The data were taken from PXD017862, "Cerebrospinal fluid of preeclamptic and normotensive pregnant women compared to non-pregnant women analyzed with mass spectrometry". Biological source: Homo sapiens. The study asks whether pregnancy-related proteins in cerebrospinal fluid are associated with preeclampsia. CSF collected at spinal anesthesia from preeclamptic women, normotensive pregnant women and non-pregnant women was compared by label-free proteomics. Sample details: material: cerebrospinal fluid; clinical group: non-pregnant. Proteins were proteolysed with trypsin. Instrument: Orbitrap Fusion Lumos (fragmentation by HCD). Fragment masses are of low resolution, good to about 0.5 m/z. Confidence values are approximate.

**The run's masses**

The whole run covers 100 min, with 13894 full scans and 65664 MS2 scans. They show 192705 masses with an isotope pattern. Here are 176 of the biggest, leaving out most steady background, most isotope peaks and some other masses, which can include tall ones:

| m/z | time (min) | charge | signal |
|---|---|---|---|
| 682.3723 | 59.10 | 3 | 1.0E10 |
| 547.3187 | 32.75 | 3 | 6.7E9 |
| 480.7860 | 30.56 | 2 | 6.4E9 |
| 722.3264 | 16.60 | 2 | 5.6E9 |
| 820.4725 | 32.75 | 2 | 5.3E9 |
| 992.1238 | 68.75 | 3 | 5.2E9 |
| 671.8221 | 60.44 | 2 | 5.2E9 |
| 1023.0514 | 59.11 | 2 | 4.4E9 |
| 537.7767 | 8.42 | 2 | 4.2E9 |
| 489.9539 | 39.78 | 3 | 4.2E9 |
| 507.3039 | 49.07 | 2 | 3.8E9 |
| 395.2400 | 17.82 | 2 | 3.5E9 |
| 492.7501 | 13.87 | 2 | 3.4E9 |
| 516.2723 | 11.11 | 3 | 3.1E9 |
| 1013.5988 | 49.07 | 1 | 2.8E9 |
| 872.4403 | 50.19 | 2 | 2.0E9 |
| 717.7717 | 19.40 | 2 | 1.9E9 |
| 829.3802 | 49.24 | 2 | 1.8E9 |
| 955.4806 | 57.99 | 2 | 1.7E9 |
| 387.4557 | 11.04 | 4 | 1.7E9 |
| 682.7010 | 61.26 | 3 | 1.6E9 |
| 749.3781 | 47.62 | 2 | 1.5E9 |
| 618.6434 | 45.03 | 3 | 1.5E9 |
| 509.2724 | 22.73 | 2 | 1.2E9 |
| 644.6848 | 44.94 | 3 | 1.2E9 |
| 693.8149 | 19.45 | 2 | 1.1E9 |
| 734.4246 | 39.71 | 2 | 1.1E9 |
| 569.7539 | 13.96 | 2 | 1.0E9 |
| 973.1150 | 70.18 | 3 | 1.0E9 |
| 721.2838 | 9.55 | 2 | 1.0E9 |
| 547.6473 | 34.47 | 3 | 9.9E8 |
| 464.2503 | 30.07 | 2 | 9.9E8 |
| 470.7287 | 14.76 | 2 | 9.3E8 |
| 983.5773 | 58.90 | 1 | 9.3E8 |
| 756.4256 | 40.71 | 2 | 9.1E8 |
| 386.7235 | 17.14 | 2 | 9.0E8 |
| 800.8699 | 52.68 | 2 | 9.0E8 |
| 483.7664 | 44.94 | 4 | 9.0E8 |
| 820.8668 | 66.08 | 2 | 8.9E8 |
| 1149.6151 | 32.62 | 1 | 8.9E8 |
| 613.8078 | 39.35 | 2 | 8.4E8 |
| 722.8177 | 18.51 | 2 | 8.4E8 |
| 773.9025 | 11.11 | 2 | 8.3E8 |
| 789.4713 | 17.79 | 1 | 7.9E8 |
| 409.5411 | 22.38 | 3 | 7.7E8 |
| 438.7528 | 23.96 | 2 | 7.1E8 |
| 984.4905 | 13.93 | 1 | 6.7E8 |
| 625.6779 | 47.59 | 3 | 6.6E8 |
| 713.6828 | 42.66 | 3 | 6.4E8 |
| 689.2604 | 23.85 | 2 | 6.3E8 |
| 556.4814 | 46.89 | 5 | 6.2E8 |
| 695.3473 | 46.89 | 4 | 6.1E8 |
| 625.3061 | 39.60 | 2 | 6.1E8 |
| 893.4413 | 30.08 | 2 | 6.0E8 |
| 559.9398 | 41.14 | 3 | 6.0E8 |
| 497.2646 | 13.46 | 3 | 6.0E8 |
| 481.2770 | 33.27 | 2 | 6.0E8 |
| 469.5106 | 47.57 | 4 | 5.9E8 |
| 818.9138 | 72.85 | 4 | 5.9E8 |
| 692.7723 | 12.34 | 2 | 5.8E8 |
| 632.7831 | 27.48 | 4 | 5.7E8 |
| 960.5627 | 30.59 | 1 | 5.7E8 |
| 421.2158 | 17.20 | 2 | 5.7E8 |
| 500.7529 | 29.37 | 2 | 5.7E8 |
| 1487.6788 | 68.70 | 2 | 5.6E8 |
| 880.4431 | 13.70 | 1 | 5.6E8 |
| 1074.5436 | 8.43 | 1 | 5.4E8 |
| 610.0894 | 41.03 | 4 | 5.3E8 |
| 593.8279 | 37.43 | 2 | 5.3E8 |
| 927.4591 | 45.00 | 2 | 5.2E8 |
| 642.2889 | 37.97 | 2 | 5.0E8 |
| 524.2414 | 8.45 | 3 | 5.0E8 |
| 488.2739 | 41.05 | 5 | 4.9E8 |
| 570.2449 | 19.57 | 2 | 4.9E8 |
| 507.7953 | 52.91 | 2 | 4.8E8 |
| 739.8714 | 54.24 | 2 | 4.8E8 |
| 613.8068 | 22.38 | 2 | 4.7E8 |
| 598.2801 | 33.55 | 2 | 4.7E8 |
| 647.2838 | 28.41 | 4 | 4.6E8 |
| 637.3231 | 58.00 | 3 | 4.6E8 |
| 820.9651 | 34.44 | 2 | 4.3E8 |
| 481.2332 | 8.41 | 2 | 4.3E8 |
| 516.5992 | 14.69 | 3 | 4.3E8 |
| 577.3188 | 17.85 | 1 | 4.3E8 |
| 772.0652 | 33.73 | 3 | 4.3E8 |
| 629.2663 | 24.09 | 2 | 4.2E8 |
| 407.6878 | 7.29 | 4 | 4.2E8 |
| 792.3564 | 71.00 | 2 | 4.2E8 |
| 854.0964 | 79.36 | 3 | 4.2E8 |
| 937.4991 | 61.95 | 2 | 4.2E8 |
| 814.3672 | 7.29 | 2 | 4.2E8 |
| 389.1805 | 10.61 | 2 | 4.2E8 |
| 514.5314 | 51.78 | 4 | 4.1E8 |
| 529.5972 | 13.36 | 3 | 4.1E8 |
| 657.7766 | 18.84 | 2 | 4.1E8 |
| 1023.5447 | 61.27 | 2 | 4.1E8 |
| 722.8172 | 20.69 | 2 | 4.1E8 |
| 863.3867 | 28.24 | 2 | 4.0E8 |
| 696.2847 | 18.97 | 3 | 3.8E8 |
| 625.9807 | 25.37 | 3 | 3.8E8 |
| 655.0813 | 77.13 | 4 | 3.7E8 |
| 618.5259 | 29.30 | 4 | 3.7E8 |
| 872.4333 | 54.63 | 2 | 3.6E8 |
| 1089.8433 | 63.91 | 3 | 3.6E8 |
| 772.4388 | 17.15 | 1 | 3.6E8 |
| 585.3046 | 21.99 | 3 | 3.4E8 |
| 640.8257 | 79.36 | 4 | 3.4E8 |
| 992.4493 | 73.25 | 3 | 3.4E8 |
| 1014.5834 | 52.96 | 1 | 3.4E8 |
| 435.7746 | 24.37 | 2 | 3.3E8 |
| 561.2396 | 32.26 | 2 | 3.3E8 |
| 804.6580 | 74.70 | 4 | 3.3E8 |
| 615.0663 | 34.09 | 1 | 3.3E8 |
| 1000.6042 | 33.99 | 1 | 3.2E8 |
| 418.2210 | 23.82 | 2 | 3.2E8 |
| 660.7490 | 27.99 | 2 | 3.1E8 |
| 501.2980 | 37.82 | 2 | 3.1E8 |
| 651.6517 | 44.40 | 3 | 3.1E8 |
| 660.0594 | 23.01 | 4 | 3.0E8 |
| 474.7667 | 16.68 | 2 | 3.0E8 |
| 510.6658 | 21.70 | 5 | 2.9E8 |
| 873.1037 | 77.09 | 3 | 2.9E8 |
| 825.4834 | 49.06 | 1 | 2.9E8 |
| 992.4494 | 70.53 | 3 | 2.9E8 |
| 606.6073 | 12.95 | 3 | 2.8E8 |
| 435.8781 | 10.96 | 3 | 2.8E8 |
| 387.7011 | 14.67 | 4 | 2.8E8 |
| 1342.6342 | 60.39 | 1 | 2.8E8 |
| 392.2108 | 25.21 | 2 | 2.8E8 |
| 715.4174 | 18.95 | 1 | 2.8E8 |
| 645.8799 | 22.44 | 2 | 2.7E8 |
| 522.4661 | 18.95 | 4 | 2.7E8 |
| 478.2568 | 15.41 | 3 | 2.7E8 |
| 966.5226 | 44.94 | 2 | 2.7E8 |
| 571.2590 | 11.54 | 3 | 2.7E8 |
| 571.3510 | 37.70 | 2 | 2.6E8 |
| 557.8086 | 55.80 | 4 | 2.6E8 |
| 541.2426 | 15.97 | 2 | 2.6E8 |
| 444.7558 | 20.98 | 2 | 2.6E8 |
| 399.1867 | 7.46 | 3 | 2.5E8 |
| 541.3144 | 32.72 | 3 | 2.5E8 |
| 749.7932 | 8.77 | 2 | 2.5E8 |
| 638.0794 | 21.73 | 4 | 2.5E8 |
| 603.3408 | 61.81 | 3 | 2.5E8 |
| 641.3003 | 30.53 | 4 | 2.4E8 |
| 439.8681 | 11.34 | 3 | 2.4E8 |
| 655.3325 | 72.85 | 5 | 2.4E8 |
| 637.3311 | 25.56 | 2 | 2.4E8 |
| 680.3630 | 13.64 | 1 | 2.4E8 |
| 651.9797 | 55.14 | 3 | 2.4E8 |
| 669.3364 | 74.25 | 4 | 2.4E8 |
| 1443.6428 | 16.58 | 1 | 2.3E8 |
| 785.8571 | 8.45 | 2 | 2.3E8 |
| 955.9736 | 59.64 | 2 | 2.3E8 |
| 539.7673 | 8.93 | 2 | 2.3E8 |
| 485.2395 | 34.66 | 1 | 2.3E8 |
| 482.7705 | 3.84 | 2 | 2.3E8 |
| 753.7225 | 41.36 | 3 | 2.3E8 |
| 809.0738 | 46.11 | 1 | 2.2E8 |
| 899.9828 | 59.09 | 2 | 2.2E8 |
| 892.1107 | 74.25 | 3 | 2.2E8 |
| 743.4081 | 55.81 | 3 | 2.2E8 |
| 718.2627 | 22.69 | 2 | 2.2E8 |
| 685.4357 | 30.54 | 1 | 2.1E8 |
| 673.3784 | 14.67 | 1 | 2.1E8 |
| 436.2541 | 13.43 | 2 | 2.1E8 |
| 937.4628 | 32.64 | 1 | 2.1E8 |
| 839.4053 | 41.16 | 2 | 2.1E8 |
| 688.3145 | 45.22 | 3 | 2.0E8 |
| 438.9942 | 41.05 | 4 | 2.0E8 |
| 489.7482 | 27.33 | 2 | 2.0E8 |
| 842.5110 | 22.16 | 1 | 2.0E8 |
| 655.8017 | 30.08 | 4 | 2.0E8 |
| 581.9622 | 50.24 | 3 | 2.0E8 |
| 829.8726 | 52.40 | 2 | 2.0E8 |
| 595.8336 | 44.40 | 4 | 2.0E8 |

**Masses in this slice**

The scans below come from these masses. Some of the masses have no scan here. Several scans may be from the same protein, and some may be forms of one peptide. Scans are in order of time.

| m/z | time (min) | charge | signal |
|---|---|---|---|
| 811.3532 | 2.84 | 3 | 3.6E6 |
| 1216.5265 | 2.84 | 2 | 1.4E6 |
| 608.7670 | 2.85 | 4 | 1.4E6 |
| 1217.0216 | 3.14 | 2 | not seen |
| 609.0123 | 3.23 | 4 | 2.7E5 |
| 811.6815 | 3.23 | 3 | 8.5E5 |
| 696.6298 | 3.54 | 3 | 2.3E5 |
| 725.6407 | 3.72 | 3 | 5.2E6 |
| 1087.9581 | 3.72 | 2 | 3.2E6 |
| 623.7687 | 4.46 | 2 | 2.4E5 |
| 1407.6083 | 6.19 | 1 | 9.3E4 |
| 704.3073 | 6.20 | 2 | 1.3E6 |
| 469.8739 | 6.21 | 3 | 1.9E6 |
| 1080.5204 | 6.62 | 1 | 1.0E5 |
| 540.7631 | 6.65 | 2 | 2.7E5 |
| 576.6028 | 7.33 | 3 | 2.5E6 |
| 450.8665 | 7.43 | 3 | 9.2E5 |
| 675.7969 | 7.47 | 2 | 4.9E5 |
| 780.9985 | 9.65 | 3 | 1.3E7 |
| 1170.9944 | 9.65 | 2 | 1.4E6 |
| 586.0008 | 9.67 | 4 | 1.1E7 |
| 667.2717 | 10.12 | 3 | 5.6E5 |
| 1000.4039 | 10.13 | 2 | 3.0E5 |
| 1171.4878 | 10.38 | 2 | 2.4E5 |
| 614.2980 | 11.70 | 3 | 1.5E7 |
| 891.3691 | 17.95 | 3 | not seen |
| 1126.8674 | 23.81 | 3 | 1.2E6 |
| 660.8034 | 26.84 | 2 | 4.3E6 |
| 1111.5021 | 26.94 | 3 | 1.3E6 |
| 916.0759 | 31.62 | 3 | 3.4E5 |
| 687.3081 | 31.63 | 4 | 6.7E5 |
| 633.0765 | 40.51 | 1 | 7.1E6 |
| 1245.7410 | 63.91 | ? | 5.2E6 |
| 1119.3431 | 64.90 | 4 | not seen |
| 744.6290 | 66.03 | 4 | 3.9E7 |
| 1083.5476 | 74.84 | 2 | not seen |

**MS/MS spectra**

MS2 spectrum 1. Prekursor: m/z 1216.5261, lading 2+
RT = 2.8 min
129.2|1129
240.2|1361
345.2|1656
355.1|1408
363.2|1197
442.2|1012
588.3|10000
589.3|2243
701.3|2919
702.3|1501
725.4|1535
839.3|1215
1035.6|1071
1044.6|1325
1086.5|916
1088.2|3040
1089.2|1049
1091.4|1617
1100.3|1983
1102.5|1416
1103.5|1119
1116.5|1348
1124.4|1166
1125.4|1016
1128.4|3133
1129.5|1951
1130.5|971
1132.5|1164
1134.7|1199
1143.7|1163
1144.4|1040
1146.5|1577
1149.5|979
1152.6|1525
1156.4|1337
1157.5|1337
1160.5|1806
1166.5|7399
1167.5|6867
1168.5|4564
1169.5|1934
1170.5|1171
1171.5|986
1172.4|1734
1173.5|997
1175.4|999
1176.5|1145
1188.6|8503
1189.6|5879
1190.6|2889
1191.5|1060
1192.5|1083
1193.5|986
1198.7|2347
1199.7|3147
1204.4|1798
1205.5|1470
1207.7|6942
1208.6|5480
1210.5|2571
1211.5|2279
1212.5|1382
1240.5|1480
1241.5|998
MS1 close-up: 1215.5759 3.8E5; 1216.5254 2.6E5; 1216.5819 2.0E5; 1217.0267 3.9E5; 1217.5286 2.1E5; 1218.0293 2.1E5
What each peak is: [(588.3, "y5"), (1166.5, "y10-NH3"), (1207.7, "p-H2O++"), (1167.5, "y10-NH3 13C"), (1088.2, "y20++"), (589.3, "y5 13C"), (345.2, "b3"), (1091.4, "b10"), (725.4, "y6"), (1240.5, "y11"), (240.2, "b2-H2O"), (1044.6, "y19++"), (839.3, "y7"), (363.2, "y3"), (129.2, "y1-H2O"), (1192.5, "b11"), (1035.6, "b19++ or y19-H2O++"), (1175.4, "b11-NH3"), (1241.5, "y11 13C"), (1193.5, "b11 13C")]
Putative peptide: EKSSQESGEETGSQENHPQESK (90%)
Protein: Secretogranin-1 (CHGB, P05060)

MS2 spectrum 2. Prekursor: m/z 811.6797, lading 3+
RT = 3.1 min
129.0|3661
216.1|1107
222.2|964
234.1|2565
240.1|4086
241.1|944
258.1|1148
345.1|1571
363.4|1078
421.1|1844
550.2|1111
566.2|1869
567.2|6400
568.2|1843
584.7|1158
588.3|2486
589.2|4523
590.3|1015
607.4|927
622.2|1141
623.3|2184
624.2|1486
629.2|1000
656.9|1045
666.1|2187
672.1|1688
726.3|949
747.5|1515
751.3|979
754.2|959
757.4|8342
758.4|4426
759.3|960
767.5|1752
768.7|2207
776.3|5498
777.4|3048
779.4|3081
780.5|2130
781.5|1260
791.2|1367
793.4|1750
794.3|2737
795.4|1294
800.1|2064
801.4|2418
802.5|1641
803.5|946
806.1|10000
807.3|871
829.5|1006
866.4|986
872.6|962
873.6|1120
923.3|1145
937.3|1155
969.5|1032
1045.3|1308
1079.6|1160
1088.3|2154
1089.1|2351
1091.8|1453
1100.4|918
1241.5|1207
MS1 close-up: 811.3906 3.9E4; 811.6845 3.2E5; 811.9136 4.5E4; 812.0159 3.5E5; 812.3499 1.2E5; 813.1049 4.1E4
What each peak is: [(776.3, "b7"), (589.2, "y5"), (240.1, "b2-H2O"), (129.0, "y1-H2O"), (777.4, "b7 13C"), (234.1, "y2"), (1088.3, "y20++"), (672.1, "y12++ or b6-NH3"), (1045.3, "y19++"), (1241.5, "y11"), (937.3, "y17++"), (258.1, "b2"), (923.3, "b17++"), (216.1, "y2-H2O"), (969.5, "y8"), (590.3, "y5 13C"), (829.5, "y15++"), (726.3, "y6"), (1100.4, "b20++")]
Putative peptide: EKSSQESGEETGSQENHPQ(deam)ESK (85%); alternatively EKSSQESGEETGSQEN(deam)HPQESK (5%)
Protein: Secretogranin-1 (CHGB, P05060)

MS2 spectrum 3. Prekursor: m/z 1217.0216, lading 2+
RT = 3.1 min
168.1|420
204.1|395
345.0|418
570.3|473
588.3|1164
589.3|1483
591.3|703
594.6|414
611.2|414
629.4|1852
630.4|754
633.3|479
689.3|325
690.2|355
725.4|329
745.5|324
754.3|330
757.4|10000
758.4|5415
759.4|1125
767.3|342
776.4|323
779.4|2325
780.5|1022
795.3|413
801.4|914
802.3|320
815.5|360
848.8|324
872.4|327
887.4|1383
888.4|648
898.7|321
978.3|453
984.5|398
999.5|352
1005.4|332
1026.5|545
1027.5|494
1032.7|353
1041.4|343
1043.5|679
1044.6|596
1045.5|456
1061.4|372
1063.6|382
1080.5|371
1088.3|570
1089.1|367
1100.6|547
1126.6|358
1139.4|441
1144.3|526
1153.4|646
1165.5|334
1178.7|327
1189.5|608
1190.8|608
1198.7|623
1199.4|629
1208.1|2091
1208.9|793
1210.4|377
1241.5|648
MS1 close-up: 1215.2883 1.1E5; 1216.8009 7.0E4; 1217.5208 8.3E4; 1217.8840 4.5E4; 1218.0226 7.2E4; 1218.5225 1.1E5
What each peak is: [(1208.1, "p-H2O++"), (588.3, "y5"), (1241.5, "y11"), (570.3, "y5-H2O"), (1080.5, "y9-NH3"), (815.5, "b8-H2O"), (725.4, "y6"), (689.3, "b6"), (776.4, "b7")]
Putative peptide: EKSSQESGEETGSQEN(deam)HPQESK (35%); alternatively EKSSQESGEETGSQ(deam)ENHPQESK (30%); alternatively another sequence or form (35%)
Protein: Secretogranin-1 (CHGB, P05060), if the peptide is right

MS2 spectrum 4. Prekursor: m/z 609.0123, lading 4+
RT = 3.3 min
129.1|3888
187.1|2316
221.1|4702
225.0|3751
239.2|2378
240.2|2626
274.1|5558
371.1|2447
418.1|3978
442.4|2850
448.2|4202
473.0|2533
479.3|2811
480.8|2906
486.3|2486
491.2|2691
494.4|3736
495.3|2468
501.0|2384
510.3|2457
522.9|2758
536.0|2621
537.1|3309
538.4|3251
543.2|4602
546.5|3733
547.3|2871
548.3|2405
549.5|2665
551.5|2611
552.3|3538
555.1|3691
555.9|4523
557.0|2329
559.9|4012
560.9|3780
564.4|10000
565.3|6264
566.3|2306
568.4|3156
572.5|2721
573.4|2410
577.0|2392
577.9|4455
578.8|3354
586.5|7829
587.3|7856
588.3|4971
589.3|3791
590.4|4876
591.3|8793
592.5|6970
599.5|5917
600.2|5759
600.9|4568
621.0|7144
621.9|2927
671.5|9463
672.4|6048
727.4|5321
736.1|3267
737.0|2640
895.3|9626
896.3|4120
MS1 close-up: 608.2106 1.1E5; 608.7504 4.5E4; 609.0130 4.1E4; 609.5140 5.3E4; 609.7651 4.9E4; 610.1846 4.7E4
What each peak is: [(671.5, "y12++"), (621.0, "y11++"), (448.2, "y12+++"), (129.1, "y1-H2O"), (736.1, "y13++"), (491.2, "y4"), (240.2, "b2-H2O")]
Putative peptide: EKSSQ(deam)ESGEETGSQENHPQESK (20%); alternatively EKSSQESGEETGSQEN(deam)HPQESK (10%); alternatively another sequence or form (70%)
Protein: Secretogranin-1 (CHGB, P05060), if the peptide is right

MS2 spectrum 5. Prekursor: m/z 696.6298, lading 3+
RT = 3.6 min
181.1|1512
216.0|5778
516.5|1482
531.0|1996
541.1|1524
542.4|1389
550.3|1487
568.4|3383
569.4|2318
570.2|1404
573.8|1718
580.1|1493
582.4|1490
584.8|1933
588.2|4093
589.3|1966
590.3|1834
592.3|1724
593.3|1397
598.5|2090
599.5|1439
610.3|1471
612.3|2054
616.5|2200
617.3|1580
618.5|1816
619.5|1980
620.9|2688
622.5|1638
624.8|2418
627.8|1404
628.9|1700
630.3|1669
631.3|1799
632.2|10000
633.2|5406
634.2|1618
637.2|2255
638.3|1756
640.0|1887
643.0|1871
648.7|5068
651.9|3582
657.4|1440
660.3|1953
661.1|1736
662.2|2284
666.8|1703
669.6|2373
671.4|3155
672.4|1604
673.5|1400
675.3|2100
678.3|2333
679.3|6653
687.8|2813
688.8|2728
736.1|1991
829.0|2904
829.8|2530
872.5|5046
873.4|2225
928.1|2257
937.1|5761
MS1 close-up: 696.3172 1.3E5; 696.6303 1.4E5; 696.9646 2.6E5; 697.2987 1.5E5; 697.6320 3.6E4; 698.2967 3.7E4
Compared with scan 2, this peptide measures about 345.15 Da lighter. The peaks in common include scan 2's y15++ and y17++. Shifted by that mass, divided by the ion's charge: that scan's y19++ to 872.5 (y16++ here).
What each peak is: [(216.0, "b2"), (937.1, "y17++"), (872.5, "y16++"), (588.2, "y5"), (671.4, "y12++"), (829.0, "y15++"), (620.9, "y11++"), (928.1, "b17++ or y17-H2O++"), (736.1, "y13++"), (589.3, "y5 13C"), (592.3, "y10++")]
Putative peptide: SQESGEETGSQENHPQESK (99%)
Protein: Secretogranin-1 (CHGB, P05060)

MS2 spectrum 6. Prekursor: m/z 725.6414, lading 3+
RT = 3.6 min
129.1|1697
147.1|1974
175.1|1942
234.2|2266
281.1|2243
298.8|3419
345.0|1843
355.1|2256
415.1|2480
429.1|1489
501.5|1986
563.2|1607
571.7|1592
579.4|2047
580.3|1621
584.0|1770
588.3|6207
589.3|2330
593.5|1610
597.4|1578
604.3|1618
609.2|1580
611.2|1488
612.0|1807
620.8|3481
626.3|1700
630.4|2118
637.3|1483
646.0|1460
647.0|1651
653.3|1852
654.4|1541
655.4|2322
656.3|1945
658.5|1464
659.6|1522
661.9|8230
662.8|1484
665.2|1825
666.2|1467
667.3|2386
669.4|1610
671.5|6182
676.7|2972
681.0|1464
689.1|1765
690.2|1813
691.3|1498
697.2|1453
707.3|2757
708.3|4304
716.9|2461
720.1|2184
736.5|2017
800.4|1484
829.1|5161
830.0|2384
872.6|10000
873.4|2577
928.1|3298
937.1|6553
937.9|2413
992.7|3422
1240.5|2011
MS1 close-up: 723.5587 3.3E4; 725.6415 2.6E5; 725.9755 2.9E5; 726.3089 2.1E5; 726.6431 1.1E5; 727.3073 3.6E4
Against scan 5, the neutral mass is about 87.03 Da heavier. The peaks in common include scan 5's y5, y11++, y12++, y15++, y16++ and y17++.
What each peak is: [(872.6, "y16++"), (937.1, "y17++"), (588.3, "y5"), (671.5, "y12++"), (829.1, "y15++"), (620.8, "y11++"), (928.1, "y17-H2O++"), (716.9, "b14-H2O++"), (589.3, "y5 13C"), (234.2, "y2"), (1240.5, "y11"), (147.1, "y1 or a2"), (175.1, "b2"), (129.1, "y1-H2O"), (604.3, "b12++"), (800.4, "y14++")]
Putative peptide: SSQESGEETGSQENHPQESK (99%)
Protein: Secretogranin-1 (CHGB, P05060)

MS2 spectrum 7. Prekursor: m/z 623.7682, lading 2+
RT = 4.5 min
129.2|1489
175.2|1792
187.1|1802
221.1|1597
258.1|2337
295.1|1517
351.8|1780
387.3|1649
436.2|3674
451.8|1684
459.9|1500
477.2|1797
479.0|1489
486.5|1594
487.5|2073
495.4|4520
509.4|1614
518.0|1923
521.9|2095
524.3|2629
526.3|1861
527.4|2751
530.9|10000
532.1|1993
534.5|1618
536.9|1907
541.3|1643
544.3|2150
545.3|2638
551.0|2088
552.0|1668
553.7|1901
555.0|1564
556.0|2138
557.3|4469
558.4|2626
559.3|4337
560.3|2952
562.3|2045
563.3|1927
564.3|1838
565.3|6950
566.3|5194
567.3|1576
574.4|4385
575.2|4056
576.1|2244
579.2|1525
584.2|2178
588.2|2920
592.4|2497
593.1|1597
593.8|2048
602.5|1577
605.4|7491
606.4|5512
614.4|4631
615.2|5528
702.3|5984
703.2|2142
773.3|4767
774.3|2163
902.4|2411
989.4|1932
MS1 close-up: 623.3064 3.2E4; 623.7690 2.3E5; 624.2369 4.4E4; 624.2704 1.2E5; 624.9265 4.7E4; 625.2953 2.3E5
What each peak is: [(530.9, "y10++"), (565.3, "y5"), (702.3, "y6"), (773.3, "y7"), (614.4, "p-H2O++"), (495.4, "y9++"), (436.2, "y4"), (588.2, "y11++"), (545.3, "b6"), (902.4, "y8"), (258.1, "b3"), (774.3, "y7 13C"), (703.2, "y6 13C"), (989.4, "y9"), (187.1, "b2"), (175.2, "y1"), (351.8, "y6++"), (451.8, "y8++"), (387.3, "y7++")]
Putative peptide: ADASEAHESSSR (99%)
Protein: Secretogranin-1 (CHGB, P05060)

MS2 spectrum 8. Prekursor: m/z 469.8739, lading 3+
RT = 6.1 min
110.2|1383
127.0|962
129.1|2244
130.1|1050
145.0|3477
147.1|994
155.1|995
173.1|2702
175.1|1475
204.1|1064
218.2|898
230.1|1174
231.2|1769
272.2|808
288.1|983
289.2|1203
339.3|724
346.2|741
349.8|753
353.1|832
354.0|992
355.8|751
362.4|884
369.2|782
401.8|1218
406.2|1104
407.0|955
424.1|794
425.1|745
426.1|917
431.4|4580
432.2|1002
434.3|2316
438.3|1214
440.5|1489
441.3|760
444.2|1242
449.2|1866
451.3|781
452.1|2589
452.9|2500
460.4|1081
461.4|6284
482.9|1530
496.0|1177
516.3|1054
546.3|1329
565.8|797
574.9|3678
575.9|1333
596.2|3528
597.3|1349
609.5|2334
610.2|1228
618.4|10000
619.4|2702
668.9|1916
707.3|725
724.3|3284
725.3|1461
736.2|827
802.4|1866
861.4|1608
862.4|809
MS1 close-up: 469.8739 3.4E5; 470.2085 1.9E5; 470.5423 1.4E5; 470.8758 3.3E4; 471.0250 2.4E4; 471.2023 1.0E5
What each peak is: [(618.4, "y11++"), (431.4, "y7++"), (574.9, "y10++"), (596.2, "y5"), (145.0, "a2"), (724.3, "y6"), (173.1, "b2"), (668.9, "y12++"), (449.2, "y4"), (861.4, "y7"), (175.1, "y1"), (725.3, "y6 13C"), (110.2, "H immonium"), (597.3, "y5 13C"), (546.3, "y9++"), (289.2, "y3"), (496.0, "y8++"), (155.1, "b2-H2O"), (862.4, "y7 13C"), (565.8, "y10-H2O++"), (707.3, "y6-NH3")]
Putative peptide: ATSGTEHQFC(cam)GGR (99%)
Protein: Procollagen C-endopeptidase enhancer 1 (PCOLCE, Q15113)

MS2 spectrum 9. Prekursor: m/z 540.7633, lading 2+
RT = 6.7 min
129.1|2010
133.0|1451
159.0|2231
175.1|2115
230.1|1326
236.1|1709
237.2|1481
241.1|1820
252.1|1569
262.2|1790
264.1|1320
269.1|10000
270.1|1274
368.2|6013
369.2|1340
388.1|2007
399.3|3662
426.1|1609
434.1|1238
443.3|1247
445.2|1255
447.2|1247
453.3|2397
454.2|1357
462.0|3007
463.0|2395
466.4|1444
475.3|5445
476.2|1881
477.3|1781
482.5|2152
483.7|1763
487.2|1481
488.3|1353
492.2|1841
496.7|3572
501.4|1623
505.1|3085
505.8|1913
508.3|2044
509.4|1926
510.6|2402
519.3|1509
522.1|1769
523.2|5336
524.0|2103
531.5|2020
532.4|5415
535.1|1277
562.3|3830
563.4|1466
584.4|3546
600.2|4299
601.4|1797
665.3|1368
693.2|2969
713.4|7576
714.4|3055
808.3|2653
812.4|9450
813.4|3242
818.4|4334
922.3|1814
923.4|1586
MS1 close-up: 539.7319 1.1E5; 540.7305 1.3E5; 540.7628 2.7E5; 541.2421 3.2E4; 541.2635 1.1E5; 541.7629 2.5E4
What each peak is: [(269.1, "b2"), (812.4, "y7"), (713.4, "y6"), (368.2, "b3"), (475.3, "y8++"), (600.2, "y5"), (813.4, "y7 13C"), (714.4, "y6 13C"), (175.1, "y1"), (241.1, "a2"), (601.4, "y5 13C"), (369.2, "b3 13C")]
Putative peptide: MHVLHCQGR (99%)
Protein: Complement component C7 (C7, P10643)

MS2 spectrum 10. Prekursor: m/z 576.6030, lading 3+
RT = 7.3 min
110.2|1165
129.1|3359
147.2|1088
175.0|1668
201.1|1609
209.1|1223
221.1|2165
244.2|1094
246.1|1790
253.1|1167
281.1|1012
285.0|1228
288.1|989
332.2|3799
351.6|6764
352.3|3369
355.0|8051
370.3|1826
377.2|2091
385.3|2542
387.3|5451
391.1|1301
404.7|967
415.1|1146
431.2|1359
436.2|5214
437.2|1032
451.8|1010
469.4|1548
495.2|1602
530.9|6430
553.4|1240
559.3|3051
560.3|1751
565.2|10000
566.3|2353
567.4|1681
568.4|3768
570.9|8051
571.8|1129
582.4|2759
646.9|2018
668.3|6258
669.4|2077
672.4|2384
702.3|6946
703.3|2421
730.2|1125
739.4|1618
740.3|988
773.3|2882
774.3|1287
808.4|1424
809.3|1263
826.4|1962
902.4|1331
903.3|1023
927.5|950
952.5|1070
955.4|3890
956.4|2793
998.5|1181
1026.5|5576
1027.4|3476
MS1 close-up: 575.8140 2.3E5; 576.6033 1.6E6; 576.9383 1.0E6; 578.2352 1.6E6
Relative to scan 7, this peptide measures about 481.27 Da heavier. Recurring here: that scan's y6, y6++, y7, y7++, y8, y8++, y9++ and y10++. Moved by the same mass: that scan's b2 to 668.3 (b6 here), b3 to 739.4 (b7 here), b6 to 1026.5 (b10 here).
What each peak is: [(565.2, "y5"), (570.9, "p-H2O+++"), (702.3, "y6"), (351.6, "y6++"), (530.9, "y10++"), (668.3, "b6"), (1026.5, "b10"), (387.3, "y7++"), (436.2, "y4"), (955.4, "b9"), (332.2, "y3-NH3"), (1027.4, "b10 13C"), (773.3, "y7"), (956.4, "b9 13C"), (582.4, "b11++"), (385.3, "b3"), (703.3, "y6 13C"), (672.4, "y13++"), (566.3, "y5 13C"), (669.4, "b6 13C"), (646.9, "b12++"), (826.4, "b8"), (370.3, "b7++"), (175.0, "y1 or y3++"), (739.4, "b7"), (495.2, "y9++"), (469.4, "b9-H2O++"), (902.4, "y8"), (774.3, "y7 13C"), (553.4, "b5"), (253.1, "b2-NH3"), (437.2, "y4 13C"), (451.8, "y8++"), (740.3, "b7 13C"), (404.7, "b8-H2O++")]
Putative peptide: LRDPADASEAHESSSR (99%)
Protein: Secretogranin-1 (CHGB, P05060)

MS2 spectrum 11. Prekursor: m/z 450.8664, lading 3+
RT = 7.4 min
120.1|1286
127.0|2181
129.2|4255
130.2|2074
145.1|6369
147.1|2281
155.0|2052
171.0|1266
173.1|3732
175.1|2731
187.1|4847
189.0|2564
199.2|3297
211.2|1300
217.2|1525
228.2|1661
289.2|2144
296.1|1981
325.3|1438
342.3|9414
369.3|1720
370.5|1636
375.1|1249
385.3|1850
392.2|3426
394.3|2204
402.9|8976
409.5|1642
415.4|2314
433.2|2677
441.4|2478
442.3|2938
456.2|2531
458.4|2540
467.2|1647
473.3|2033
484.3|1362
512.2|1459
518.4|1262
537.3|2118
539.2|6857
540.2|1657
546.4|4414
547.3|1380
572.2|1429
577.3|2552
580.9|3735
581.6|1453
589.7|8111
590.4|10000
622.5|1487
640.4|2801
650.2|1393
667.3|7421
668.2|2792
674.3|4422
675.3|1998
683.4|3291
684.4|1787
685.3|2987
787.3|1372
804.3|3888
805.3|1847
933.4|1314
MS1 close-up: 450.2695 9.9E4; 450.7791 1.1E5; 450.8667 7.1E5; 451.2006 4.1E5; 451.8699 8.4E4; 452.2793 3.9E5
Relative to scan 8, this peptide measures about 57.02 Da lighter. The peaks in common include that scan's b2, y1 and y3. Moved by the same mass, divided by the ion's charge: scan 8's y4 to 392.2, y5 to 539.2, y6 to 667.3, y7 to 804.3, y7++ to 402.9.
What each peak is: [(402.9, "y7++"), (589.7, "y11++"), (667.3, "y6"), (539.2, "y5"), (145.1, "a2"), (546.4, "y10++"), (804.3, "y7"), (173.1, "b2"), (392.2, "y4"), (640.4, "y12++"), (668.2, "y6 13C"), (175.1, "y1"), (289.2, "y3"), (805.3, "y7 13C"), (540.2, "y5 13C"), (467.2, "y8++"), (787.3, "y7-NH3"), (933.4, "y8"), (120.1, "F immonium"), (375.1, "y4-NH3")]
Putative peptide: ATSGTEHQFCGGR (99%)
Protein: Procollagen C-endopeptidase enhancer 1 (PCOLCE, Q15113)

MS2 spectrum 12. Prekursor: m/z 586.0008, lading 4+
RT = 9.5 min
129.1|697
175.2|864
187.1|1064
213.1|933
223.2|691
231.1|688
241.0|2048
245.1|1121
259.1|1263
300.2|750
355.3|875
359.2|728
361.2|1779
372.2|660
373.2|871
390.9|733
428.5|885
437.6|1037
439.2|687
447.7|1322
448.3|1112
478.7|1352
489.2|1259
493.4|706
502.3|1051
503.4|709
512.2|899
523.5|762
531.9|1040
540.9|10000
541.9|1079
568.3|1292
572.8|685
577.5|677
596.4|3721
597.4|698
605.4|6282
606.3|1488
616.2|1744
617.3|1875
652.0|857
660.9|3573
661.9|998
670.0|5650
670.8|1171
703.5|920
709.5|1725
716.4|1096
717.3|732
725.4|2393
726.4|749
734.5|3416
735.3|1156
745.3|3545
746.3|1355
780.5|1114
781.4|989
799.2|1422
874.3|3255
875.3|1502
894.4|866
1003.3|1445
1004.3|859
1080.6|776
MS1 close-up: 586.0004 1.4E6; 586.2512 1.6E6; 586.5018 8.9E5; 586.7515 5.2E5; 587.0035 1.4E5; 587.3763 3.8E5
What each peak is: [(540.9, "y9++"), (605.4, "y10++"), (670.0, "y11++"), (596.4, "y10-H2O++"), (660.9, "b16+++ or y11-H2O++"), (745.3, "b6"), (734.5, "y12++"), (874.3, "b7"), (725.4, "y12-H2O++"), (617.3, "y5"), (361.2, "y3"), (616.2, "b5"), (709.5, "y17+++"), (875.3, "b7 13C"), (1003.3, "b8"), (799.2, "y13++"), (746.3, "b6 13C"), (447.7, "y7++"), (489.2, "y4"), (245.1, "y4++"), (780.5, "y6"), (502.3, "b8++"), (531.9, "y9-H2O++"), (437.6, "b7++"), (512.2, "y8++"), (373.2, "b6++"), (894.4, "y7"), (175.2, "y1"), (1004.3, "b8 13C"), (1080.6, "y9"), (390.9, "y6++"), (372.2, "b3")]
Putative peptide: SQREDEEEEEGENYQKGER (99%)
Protein: Secretogranin-1 (CHGB, P05060)

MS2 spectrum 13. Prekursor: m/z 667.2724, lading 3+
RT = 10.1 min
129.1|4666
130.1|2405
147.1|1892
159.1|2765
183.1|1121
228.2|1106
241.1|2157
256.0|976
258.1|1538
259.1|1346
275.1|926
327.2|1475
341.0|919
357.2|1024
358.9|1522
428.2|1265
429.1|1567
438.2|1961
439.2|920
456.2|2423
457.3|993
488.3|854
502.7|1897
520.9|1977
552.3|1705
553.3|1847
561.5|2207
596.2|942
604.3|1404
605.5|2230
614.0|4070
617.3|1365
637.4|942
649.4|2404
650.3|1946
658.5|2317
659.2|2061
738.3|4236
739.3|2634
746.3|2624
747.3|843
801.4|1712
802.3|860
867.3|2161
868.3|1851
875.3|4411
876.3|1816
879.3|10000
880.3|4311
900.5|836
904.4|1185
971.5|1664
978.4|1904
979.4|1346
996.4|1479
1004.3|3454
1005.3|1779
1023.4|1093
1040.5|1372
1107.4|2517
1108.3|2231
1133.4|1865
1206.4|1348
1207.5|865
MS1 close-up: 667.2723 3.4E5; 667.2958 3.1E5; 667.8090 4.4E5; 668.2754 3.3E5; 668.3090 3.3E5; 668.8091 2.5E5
What each peak is: [(129.1, "y1-H2O"), (875.3, "b7"), (738.3, "y6"), (1004.3, "b8"), (739.3, "y6 13C"), (746.3, "b6"), (867.3, "y7"), (438.2, "y3"), (978.4, "y8-H2O"), (502.7, "b8++"), (147.1, "y1"), (1133.4, "b9"), (876.3, "b7 13C"), (1005.3, "b8 13C"), (552.3, "y4"), (258.1, "y2-NH3"), (996.4, "y8"), (617.3, "b5"), (979.4, "y8-H2O 13C"), (275.1, "y2"), (747.3, "b6 13C")]
Putative peptide: SQ(deam)REDEEEEEGENYQK (95%)
Protein: Secretogranin-1 (CHGB, P05060)

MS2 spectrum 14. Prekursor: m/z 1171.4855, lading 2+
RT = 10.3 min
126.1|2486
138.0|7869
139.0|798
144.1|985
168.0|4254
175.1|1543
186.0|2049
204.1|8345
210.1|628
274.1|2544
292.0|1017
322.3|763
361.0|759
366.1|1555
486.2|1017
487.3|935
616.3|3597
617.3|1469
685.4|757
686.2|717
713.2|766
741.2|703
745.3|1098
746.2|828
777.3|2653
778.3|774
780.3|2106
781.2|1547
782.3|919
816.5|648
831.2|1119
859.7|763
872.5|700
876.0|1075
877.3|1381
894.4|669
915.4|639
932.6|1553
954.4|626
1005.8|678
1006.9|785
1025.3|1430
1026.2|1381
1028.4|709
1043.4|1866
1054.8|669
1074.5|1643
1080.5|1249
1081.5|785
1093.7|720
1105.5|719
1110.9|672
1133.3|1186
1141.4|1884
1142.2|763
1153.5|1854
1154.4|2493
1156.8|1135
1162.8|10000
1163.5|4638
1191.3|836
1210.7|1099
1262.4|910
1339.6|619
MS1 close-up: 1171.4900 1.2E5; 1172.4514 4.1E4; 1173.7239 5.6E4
What each peak is: none made
Putative peptide: unknown

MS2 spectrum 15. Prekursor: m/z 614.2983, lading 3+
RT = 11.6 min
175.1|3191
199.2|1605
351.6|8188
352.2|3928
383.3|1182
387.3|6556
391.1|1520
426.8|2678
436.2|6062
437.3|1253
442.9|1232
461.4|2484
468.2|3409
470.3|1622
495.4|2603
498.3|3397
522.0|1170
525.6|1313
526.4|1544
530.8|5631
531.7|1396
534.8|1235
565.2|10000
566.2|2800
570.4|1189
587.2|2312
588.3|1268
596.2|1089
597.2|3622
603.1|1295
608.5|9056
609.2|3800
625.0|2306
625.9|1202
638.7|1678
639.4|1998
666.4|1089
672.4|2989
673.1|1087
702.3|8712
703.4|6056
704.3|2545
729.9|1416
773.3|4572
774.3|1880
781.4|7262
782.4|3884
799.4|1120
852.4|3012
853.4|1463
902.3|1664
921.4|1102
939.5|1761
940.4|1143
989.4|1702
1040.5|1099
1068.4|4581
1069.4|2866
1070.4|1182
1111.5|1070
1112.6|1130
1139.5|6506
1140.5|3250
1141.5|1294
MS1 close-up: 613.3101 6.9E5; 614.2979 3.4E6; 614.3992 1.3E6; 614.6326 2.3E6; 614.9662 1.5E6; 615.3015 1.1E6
Compared with scan 10, the neutral mass is about 113.09 Da heavier. Shared peaks include scan 10's y6, y6++, y7, y7++, y8, y9++, y10++ and y13++. Moved by the same mass, divided by the ion's charge: scan 10's b3 to 498.3 (b4 here), b5 to 666.4 (b6 here), b6 to 781.4 (b7 here), b7 to 852.4 (b8 here), b7++ to 426.8 (b8++ here).
What each peak is: [(565.2, "y5"), (608.5, "p-H2O+++"), (702.3, "y6"), (351.6, "y6++"), (781.4, "b7"), (387.3, "y7++"), (1139.5, "b11"), (436.2, "y4"), (530.8, "y10++"), (1068.4, "b10"), (773.3, "y7"), (782.4, "b7 13C"), (498.3, "b4"), (1140.5, "b11 13C"), (175.1, "y1"), (852.4, "b8"), (672.4, "y13++"), (1069.4, "b10 13C"), (566.2, "y5 13C"), (426.8, "b8++"), (495.4, "y9++"), (461.4, "b9-H2O++"), (774.3, "y7 13C"), (939.5, "b9"), (989.4, "y9"), (638.7, "b12++"), (902.3, "y8"), (470.3, "b9++ or a4"), (199.2, "a2"), (391.1, "b7++"), (853.4, "b8 13C"), (729.9, "y14++"), (437.3, "y4 13C"), (534.8, "b10++"), (570.4, "b11++"), (383.3, "b3"), (940.4, "b9 13C"), (921.4, "b9-H2O"), (666.4, "b6")]
Putative peptide: LLRDPADASEAHESSSR (99%)
Protein: Secretogranin-1 (CHGB, P05060)

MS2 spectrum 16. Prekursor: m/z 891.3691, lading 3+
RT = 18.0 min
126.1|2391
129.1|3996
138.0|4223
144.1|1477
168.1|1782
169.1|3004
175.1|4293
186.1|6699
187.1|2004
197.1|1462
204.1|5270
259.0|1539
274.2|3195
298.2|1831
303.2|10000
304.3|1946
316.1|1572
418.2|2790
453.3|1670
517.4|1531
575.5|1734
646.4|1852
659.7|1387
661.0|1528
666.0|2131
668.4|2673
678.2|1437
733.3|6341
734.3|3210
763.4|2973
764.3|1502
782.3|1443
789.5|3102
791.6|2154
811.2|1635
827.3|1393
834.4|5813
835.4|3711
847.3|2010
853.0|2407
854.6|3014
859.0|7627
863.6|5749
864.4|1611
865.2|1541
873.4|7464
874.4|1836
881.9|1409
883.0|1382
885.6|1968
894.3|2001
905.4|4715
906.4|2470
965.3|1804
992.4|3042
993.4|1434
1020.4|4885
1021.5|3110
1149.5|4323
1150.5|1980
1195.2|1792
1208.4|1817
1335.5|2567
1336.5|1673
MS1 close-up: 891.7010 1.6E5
What each peak is: [(303.2, "y2"), (859.0, "p-H3PO4+++"), (186.1, "b2"), (733.3, "y6"), (834.4, "y7"), (1020.4, "y9"), (905.4, "y8"), (1149.5, "y10"), (175.1, "y1"), (835.4, "y7 13C"), (1021.5, "y9 13C"), (992.4, "b8"), (418.2, "y3"), (668.4, "y12++"), (1335.5, "y12"), (906.4, "y8 13C"), (894.3, "b8-H3PO4"), (1150.5, "y10 13C"), (885.6, "p-H2O+++"), (646.4, "y5"), (1208.4, "b10"), (168.1, "b2-H2O"), (575.5, "y10++"), (1336.5, "y12 13C"), (453.3, "y8++"), (259.0, "y4++"), (517.4, "y4"), (993.4, "b8 13C")]
Putative peptide: GQPRS(ph)QEESEEGEEDATSEVDKR (90%)
Protein: Secretogranin-1 (CHGB, P05060)

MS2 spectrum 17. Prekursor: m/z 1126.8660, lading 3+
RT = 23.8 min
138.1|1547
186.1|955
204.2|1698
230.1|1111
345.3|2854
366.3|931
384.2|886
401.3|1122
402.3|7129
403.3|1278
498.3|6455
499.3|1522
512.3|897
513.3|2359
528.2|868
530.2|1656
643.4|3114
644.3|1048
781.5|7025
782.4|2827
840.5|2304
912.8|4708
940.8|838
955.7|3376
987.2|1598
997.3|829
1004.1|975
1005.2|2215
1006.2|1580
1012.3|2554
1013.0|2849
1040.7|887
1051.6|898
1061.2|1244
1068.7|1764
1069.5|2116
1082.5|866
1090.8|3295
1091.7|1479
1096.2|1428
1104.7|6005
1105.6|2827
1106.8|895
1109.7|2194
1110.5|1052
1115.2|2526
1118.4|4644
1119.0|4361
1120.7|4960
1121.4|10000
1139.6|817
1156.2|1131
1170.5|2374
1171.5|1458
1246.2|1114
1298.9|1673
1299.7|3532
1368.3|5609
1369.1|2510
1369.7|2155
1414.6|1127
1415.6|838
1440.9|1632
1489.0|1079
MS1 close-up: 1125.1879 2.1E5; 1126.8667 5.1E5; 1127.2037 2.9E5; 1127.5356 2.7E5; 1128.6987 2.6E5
What each peak is: [(402.3, "y4"), (781.5, "b7"), (498.3, "b4"), (1104.7, "b22++"), (1368.3, "b27++"), (912.8, "b27+++"), (643.4, "y6"), (345.3, "y3"), (782.4, "b7 13C"), (1170.5, "y11"), (1005.2, "b19++"), (1369.7, "y14"), (530.2, "y5"), (1440.9, "y29++"), (987.2, "y20++"), (499.3, "b4 13C"), (1171.5, "y11 13C"), (403.3, "y4 13C"), (1246.2, "b25++"), (230.1, "y2-H2O"), (1489.0, "b29++"), (644.3, "y6 13C"), (366.3, "b3-NH3"), (1051.6, "y21++ or b10-NH3"), (512.3, "y5-H2O"), (1040.7, "b20++"), (384.2, "y4-H2O"), (940.8, "b18++"), (1139.6, "b11")]
Putative peptide: LLRDPADASEAHESSSRGEAGAPGEEDIQGPTK at M+1 (60%); alternatively LLRDPADASEAHESSSR(cit)GEAGAPGEEDIQGPTK (20%); alternatively another sequence or form (20%)
Protein: Secretogranin-1 (CHGB, P05060), if the peptide is right

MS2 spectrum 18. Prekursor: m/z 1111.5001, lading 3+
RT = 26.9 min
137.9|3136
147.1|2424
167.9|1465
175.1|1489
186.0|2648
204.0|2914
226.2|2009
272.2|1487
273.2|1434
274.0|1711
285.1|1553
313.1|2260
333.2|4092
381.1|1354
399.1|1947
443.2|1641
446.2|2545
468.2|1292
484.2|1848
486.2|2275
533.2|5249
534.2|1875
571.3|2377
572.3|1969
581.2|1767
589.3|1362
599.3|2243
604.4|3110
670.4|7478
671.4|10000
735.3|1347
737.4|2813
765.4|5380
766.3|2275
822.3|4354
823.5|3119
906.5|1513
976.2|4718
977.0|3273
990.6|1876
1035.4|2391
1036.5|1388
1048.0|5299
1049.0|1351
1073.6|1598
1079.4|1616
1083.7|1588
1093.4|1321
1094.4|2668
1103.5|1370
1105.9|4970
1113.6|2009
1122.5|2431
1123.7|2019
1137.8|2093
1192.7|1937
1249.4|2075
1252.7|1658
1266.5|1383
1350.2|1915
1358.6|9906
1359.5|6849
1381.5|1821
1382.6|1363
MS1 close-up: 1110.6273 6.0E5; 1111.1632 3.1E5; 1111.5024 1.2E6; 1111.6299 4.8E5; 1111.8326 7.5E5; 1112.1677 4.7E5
What each peak is: [(1358.6, "y25++"), (533.2, "y5"), (976.2, "y18++"), (822.3, "y8"), (333.2, "y3"), (604.4, "y6"), (446.2, "y4"), (1122.5, "y11"), (147.1, "y1"), (1035.4, "y10"), (486.2, "b6-H2O"), (599.3, "b7-H2O"), (1137.8, "y21++"), (1123.7, "y11 13C"), (399.1, "b5-H2O"), (534.2, "y5 13C"), (1381.5, "b14"), (1073.6, "y20++"), (285.1, "b3-H2O"), (175.1, "b2"), (1036.5, "y10 13C"), (1266.5, "y23++"), (1382.6, "b14 13C"), (735.3, "y7")]
Putative peptide: SSQGGSLPSEEKGHPQ(deam)EESEESNVSMASLGEK (60%); alternatively SSQGGSLPSEEKGHPQEESEESNVSMASLGEK at M+1 (15%); alternatively SSQGGSLPSEEKGHPQEESEESN(deam)VSMASLGEK (10%); alternatively another sequence or form (15%)
Protein: Secretogranin-1 (CHGB, P05060)

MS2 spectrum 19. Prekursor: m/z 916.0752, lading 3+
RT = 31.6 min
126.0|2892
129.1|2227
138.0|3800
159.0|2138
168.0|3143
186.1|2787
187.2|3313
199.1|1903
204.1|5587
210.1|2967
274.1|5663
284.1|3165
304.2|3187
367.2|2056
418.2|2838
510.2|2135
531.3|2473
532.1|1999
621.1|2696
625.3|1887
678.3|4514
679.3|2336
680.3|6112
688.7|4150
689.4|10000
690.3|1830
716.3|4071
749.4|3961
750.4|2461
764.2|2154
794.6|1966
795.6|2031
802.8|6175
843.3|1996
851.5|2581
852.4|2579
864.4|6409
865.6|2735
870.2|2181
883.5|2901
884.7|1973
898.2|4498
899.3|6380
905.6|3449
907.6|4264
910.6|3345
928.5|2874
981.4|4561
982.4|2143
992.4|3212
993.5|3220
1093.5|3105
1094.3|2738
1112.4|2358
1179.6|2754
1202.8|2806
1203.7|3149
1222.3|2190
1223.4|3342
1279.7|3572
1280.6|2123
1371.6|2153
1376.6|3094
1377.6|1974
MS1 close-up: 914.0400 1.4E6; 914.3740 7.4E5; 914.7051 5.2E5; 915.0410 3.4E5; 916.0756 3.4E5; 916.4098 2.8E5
What each peak is: [(864.4, "y7"), (274.1, "a3"), (981.4, "b9-H2O"), (678.3, "y5"), (688.7, "y12++"), (716.3, "b7-H2O"), (749.4, "y6"), (1279.7, "y11"), (1223.4, "y21++ or b11-H2O"), (187.2, "b2"), (992.4, "y8"), (304.2, "y2"), (284.1, "b3-H2O"), (1093.5, "y9"), (1376.6, "y12"), (418.2, "y3"), (1179.6, "y20++"), (865.6, "y7 13C"), (621.1, "b11++"), (531.3, "y4"), (750.4, "y6 13C"), (1112.4, "b10"), (679.3, "y5 13C"), (1222.3, "b22++"), (982.4, "b9-H2O 13C"), (159.0, "a2"), (1377.6, "y12 13C")]
Putative peptide: GEDSSEEKHLEEPGETQN(deam)AFLNER (90%)
Protein: Secretogranin-1 (CHGB, P05060)

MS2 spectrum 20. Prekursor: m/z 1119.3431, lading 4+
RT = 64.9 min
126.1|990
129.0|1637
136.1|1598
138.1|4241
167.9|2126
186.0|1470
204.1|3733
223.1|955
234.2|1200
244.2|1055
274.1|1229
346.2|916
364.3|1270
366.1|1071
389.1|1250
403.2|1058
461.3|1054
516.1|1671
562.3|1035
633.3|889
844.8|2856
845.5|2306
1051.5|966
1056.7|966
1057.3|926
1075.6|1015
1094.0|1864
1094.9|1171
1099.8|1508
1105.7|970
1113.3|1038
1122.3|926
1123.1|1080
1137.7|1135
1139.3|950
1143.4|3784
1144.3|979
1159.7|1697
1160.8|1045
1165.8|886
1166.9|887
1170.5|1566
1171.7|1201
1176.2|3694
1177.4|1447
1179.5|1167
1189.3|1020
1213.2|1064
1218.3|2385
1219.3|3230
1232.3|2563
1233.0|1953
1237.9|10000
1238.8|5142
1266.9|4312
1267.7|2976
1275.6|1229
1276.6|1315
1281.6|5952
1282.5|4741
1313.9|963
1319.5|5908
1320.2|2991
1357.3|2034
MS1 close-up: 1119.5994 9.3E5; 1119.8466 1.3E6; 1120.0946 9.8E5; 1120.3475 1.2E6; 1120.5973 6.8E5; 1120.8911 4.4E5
What each peak is: [(1237.9, "y33+++"), (1281.6, "y34+++"), (1319.5, "y35+++"), (1266.9, "y22++"), (1143.4, "y30+++"), (204.1, "b4++"), (1176.2, "y31+++"), (1218.3, "y21++"), (1159.7, "y10"), (129.0, "a2 or y1-H2O"), (136.1, "Y immonium"), (234.2, "y2"), (244.2, "b3"), (461.3, "y4"), (1160.8, "y10 13C"), (562.3, "y5"), (633.3, "b6")]
Putative peptide: GVSYLLMGQVEENRGPVLPPESFVVLHRPNQDQILTNLSK (90%)
Protein: Procollagen C-endopeptidase enhancer 1 (PCOLCE, Q15113)

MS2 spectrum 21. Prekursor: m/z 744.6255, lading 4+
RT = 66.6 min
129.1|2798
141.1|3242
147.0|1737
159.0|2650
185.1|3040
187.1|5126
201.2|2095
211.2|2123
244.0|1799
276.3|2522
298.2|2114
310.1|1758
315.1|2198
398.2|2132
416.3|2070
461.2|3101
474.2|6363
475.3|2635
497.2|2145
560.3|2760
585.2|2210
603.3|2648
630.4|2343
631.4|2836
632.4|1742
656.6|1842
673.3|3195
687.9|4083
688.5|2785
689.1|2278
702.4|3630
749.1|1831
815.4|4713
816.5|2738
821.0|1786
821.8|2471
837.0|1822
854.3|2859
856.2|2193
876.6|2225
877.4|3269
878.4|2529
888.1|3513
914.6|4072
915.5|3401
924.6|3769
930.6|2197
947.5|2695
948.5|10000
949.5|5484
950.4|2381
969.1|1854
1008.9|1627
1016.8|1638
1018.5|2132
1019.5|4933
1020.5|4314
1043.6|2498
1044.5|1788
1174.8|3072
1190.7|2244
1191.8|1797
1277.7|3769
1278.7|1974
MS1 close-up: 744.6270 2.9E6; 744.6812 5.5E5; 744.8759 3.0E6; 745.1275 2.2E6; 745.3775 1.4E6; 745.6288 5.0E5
What each peak is: [(948.5, "y8"), (949.5, "y8 13C"), (187.1, "b2"), (1019.5, "y9"), (888.1, "y23+++"), (877.4, "y7"), (1174.8, "y20++"), (854.3, "y22+++"), (631.4, "y5"), (129.1, "y1-H2O"), (688.5, "y12++"), (159.0, "a2"), (315.1, "b3"), (930.6, "y24+++ or y8-H2O"), (497.2, "b5-H2O"), (398.2, "b4-H2O"), (416.3, "b4"), (969.1, "y25+++"), (147.0, "y1")]
Putative peptide: ADQTVLTEDEKKELENLAAMDLELQ(deam)K (95%)
Protein: Secretogranin-1 (CHGB, P05060)

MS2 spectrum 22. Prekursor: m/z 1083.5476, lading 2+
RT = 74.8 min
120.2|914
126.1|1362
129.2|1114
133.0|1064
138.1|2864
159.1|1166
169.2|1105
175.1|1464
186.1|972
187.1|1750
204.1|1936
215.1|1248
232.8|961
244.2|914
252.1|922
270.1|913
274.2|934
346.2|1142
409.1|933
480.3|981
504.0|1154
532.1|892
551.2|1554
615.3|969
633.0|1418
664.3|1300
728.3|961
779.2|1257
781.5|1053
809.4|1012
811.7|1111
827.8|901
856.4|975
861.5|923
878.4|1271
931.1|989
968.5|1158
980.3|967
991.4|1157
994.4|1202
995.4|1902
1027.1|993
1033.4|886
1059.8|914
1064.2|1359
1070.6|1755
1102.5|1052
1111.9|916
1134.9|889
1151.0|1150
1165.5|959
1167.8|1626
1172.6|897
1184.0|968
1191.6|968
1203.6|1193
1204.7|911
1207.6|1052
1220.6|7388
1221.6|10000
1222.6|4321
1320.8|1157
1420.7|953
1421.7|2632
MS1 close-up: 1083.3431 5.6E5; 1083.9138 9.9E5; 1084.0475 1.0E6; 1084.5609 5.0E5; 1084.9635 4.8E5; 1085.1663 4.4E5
What each peak is: [(1220.6, "y11"), (175.1, "y1"), (633.0, "b5"), (994.4, "y9"), (1203.6, "y11-NH3"), (159.1, "W immonium"), (504.0, "a4 or y4-H2O"), (346.2, "b3"), (809.4, "y7"), (615.3, "b5-H2O"), (232.8, "b2"), (728.3, "b6-H2O"), (1420.7, "y13"), (409.1, "y3"), (120.2, "F immonium"), (1204.7, "y11-NH3 13C"), (1172.6, "b10"), (532.1, "b4")]
Putative peptide: ECIWTITVPEGQTVSLSFR (99%)
Protein: Procollagen C-endopeptidase enhancer 1 (PCOLCE, Q15113)

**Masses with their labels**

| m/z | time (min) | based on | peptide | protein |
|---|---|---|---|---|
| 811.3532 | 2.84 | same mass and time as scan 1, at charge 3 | EKSSQESGEETGSQENHPQESK | CHGB |
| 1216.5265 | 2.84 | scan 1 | EKSSQESGEETGSQENHPQESK | CHGB |
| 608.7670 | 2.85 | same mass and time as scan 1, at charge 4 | EKSSQESGEETGSQENHPQESK | CHGB |
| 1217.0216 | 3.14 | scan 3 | EKSSQESGEETGSQEN(deam)HPQESK (only a guess) | CHGB, if the peptide is right |
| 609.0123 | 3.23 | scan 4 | EKSSQ(deam)ESGEETGSQENHPQESK (only a guess) | CHGB, if the peptide is right |
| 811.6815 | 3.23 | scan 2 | EKSSQESGEETGSQENHPQ(deam)ESK (site uncertain) | CHGB |
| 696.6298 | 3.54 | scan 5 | SQESGEETGSQENHPQESK | CHGB |
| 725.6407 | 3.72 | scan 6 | SSQESGEETGSQENHPQESK | CHGB |
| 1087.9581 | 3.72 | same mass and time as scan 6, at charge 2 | SSQESGEETGSQENHPQESK | CHGB |
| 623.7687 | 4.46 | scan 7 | ADASEAHESSSR | CHGB |
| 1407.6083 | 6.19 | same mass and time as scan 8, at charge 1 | ATSGTEHQFC(cam)GGR | PCOLCE |
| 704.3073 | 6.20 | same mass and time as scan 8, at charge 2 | ATSGTEHQFC(cam)GGR | PCOLCE |
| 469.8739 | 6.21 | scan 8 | ATSGTEHQFC(cam)GGR | PCOLCE |
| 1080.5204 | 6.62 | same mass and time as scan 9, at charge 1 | MHVLHCQGR | C7 |
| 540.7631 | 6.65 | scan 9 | MHVLHCQGR | C7 |
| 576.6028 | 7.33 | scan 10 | LRDPADASEAHESSSR | CHGB |
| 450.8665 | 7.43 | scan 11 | ATSGTEHQFCGGR | PCOLCE |
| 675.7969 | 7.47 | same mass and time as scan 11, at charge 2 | ATSGTEHQFCGGR | PCOLCE |
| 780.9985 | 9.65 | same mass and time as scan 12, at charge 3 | SQREDEEEEEGENYQKGER | CHGB |
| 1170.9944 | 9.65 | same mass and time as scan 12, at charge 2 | SQREDEEEEEGENYQKGER | CHGB |
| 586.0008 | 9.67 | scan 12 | SQREDEEEEEGENYQKGER | CHGB |
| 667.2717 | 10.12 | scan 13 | SQ(deam)REDEEEEEGENYQK | CHGB |
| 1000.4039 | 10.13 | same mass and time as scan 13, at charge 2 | SQ(deam)REDEEEEEGENYQK | CHGB |
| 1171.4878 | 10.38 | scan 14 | unlabelled | - |
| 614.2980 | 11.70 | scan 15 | LLRDPADASEAHESSSR | CHGB |
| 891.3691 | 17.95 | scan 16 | GQPRS(ph)QEESEEGEEDATSEVDKR | CHGB |
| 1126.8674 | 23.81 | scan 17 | LLRDPADASEAHESSSRGEAGAPGEEDIQGPTK at M+1 (uncertain) | CHGB, if the peptide is right |
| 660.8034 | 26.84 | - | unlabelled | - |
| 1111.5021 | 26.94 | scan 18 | SSQGGSLPSEEKGHPQ(deam)EESEESNVSMASLGEK (modification uncertain) | CHGB |
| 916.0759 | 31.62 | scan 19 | GEDSSEEKHLEEPGETQN(deam)AFLNER | CHGB |
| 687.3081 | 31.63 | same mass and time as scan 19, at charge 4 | GEDSSEEKHLEEPGETQN(deam)AFLNER | CHGB |
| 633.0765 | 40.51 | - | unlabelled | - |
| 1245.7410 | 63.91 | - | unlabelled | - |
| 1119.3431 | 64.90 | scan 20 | GVSYLLMGQVEENRGPVLPPESFVVLHRPNQDQILTNLSK | PCOLCE |
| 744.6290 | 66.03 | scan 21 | ADQTVLTEDEKKELENLAAMDLELQ(deam)K | CHGB |
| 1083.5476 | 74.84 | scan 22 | ECIWTITVPEGQTVSLSFR | PCOLCE |

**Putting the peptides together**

- Scans 1, 2, 5, 6, 7, 10, 12, 13, 15, 16, 18, 19 and 21: 12 peptides of Secretogranin-1 (CHGB, P05060). These scans cover residues 85-101, 160-202, 233-277, 293-324 and 643-668 of its 677 residues. Scans 3, 4 and 17 may belong here too.
- Scans 8, 11, 20 and 22: 3 peptides of Procollagen C-endopeptidase enhancer 1 (PCOLCE, Q15113). These scans cover residues 62-80, 150-162 and 395-434 of its 449 residues.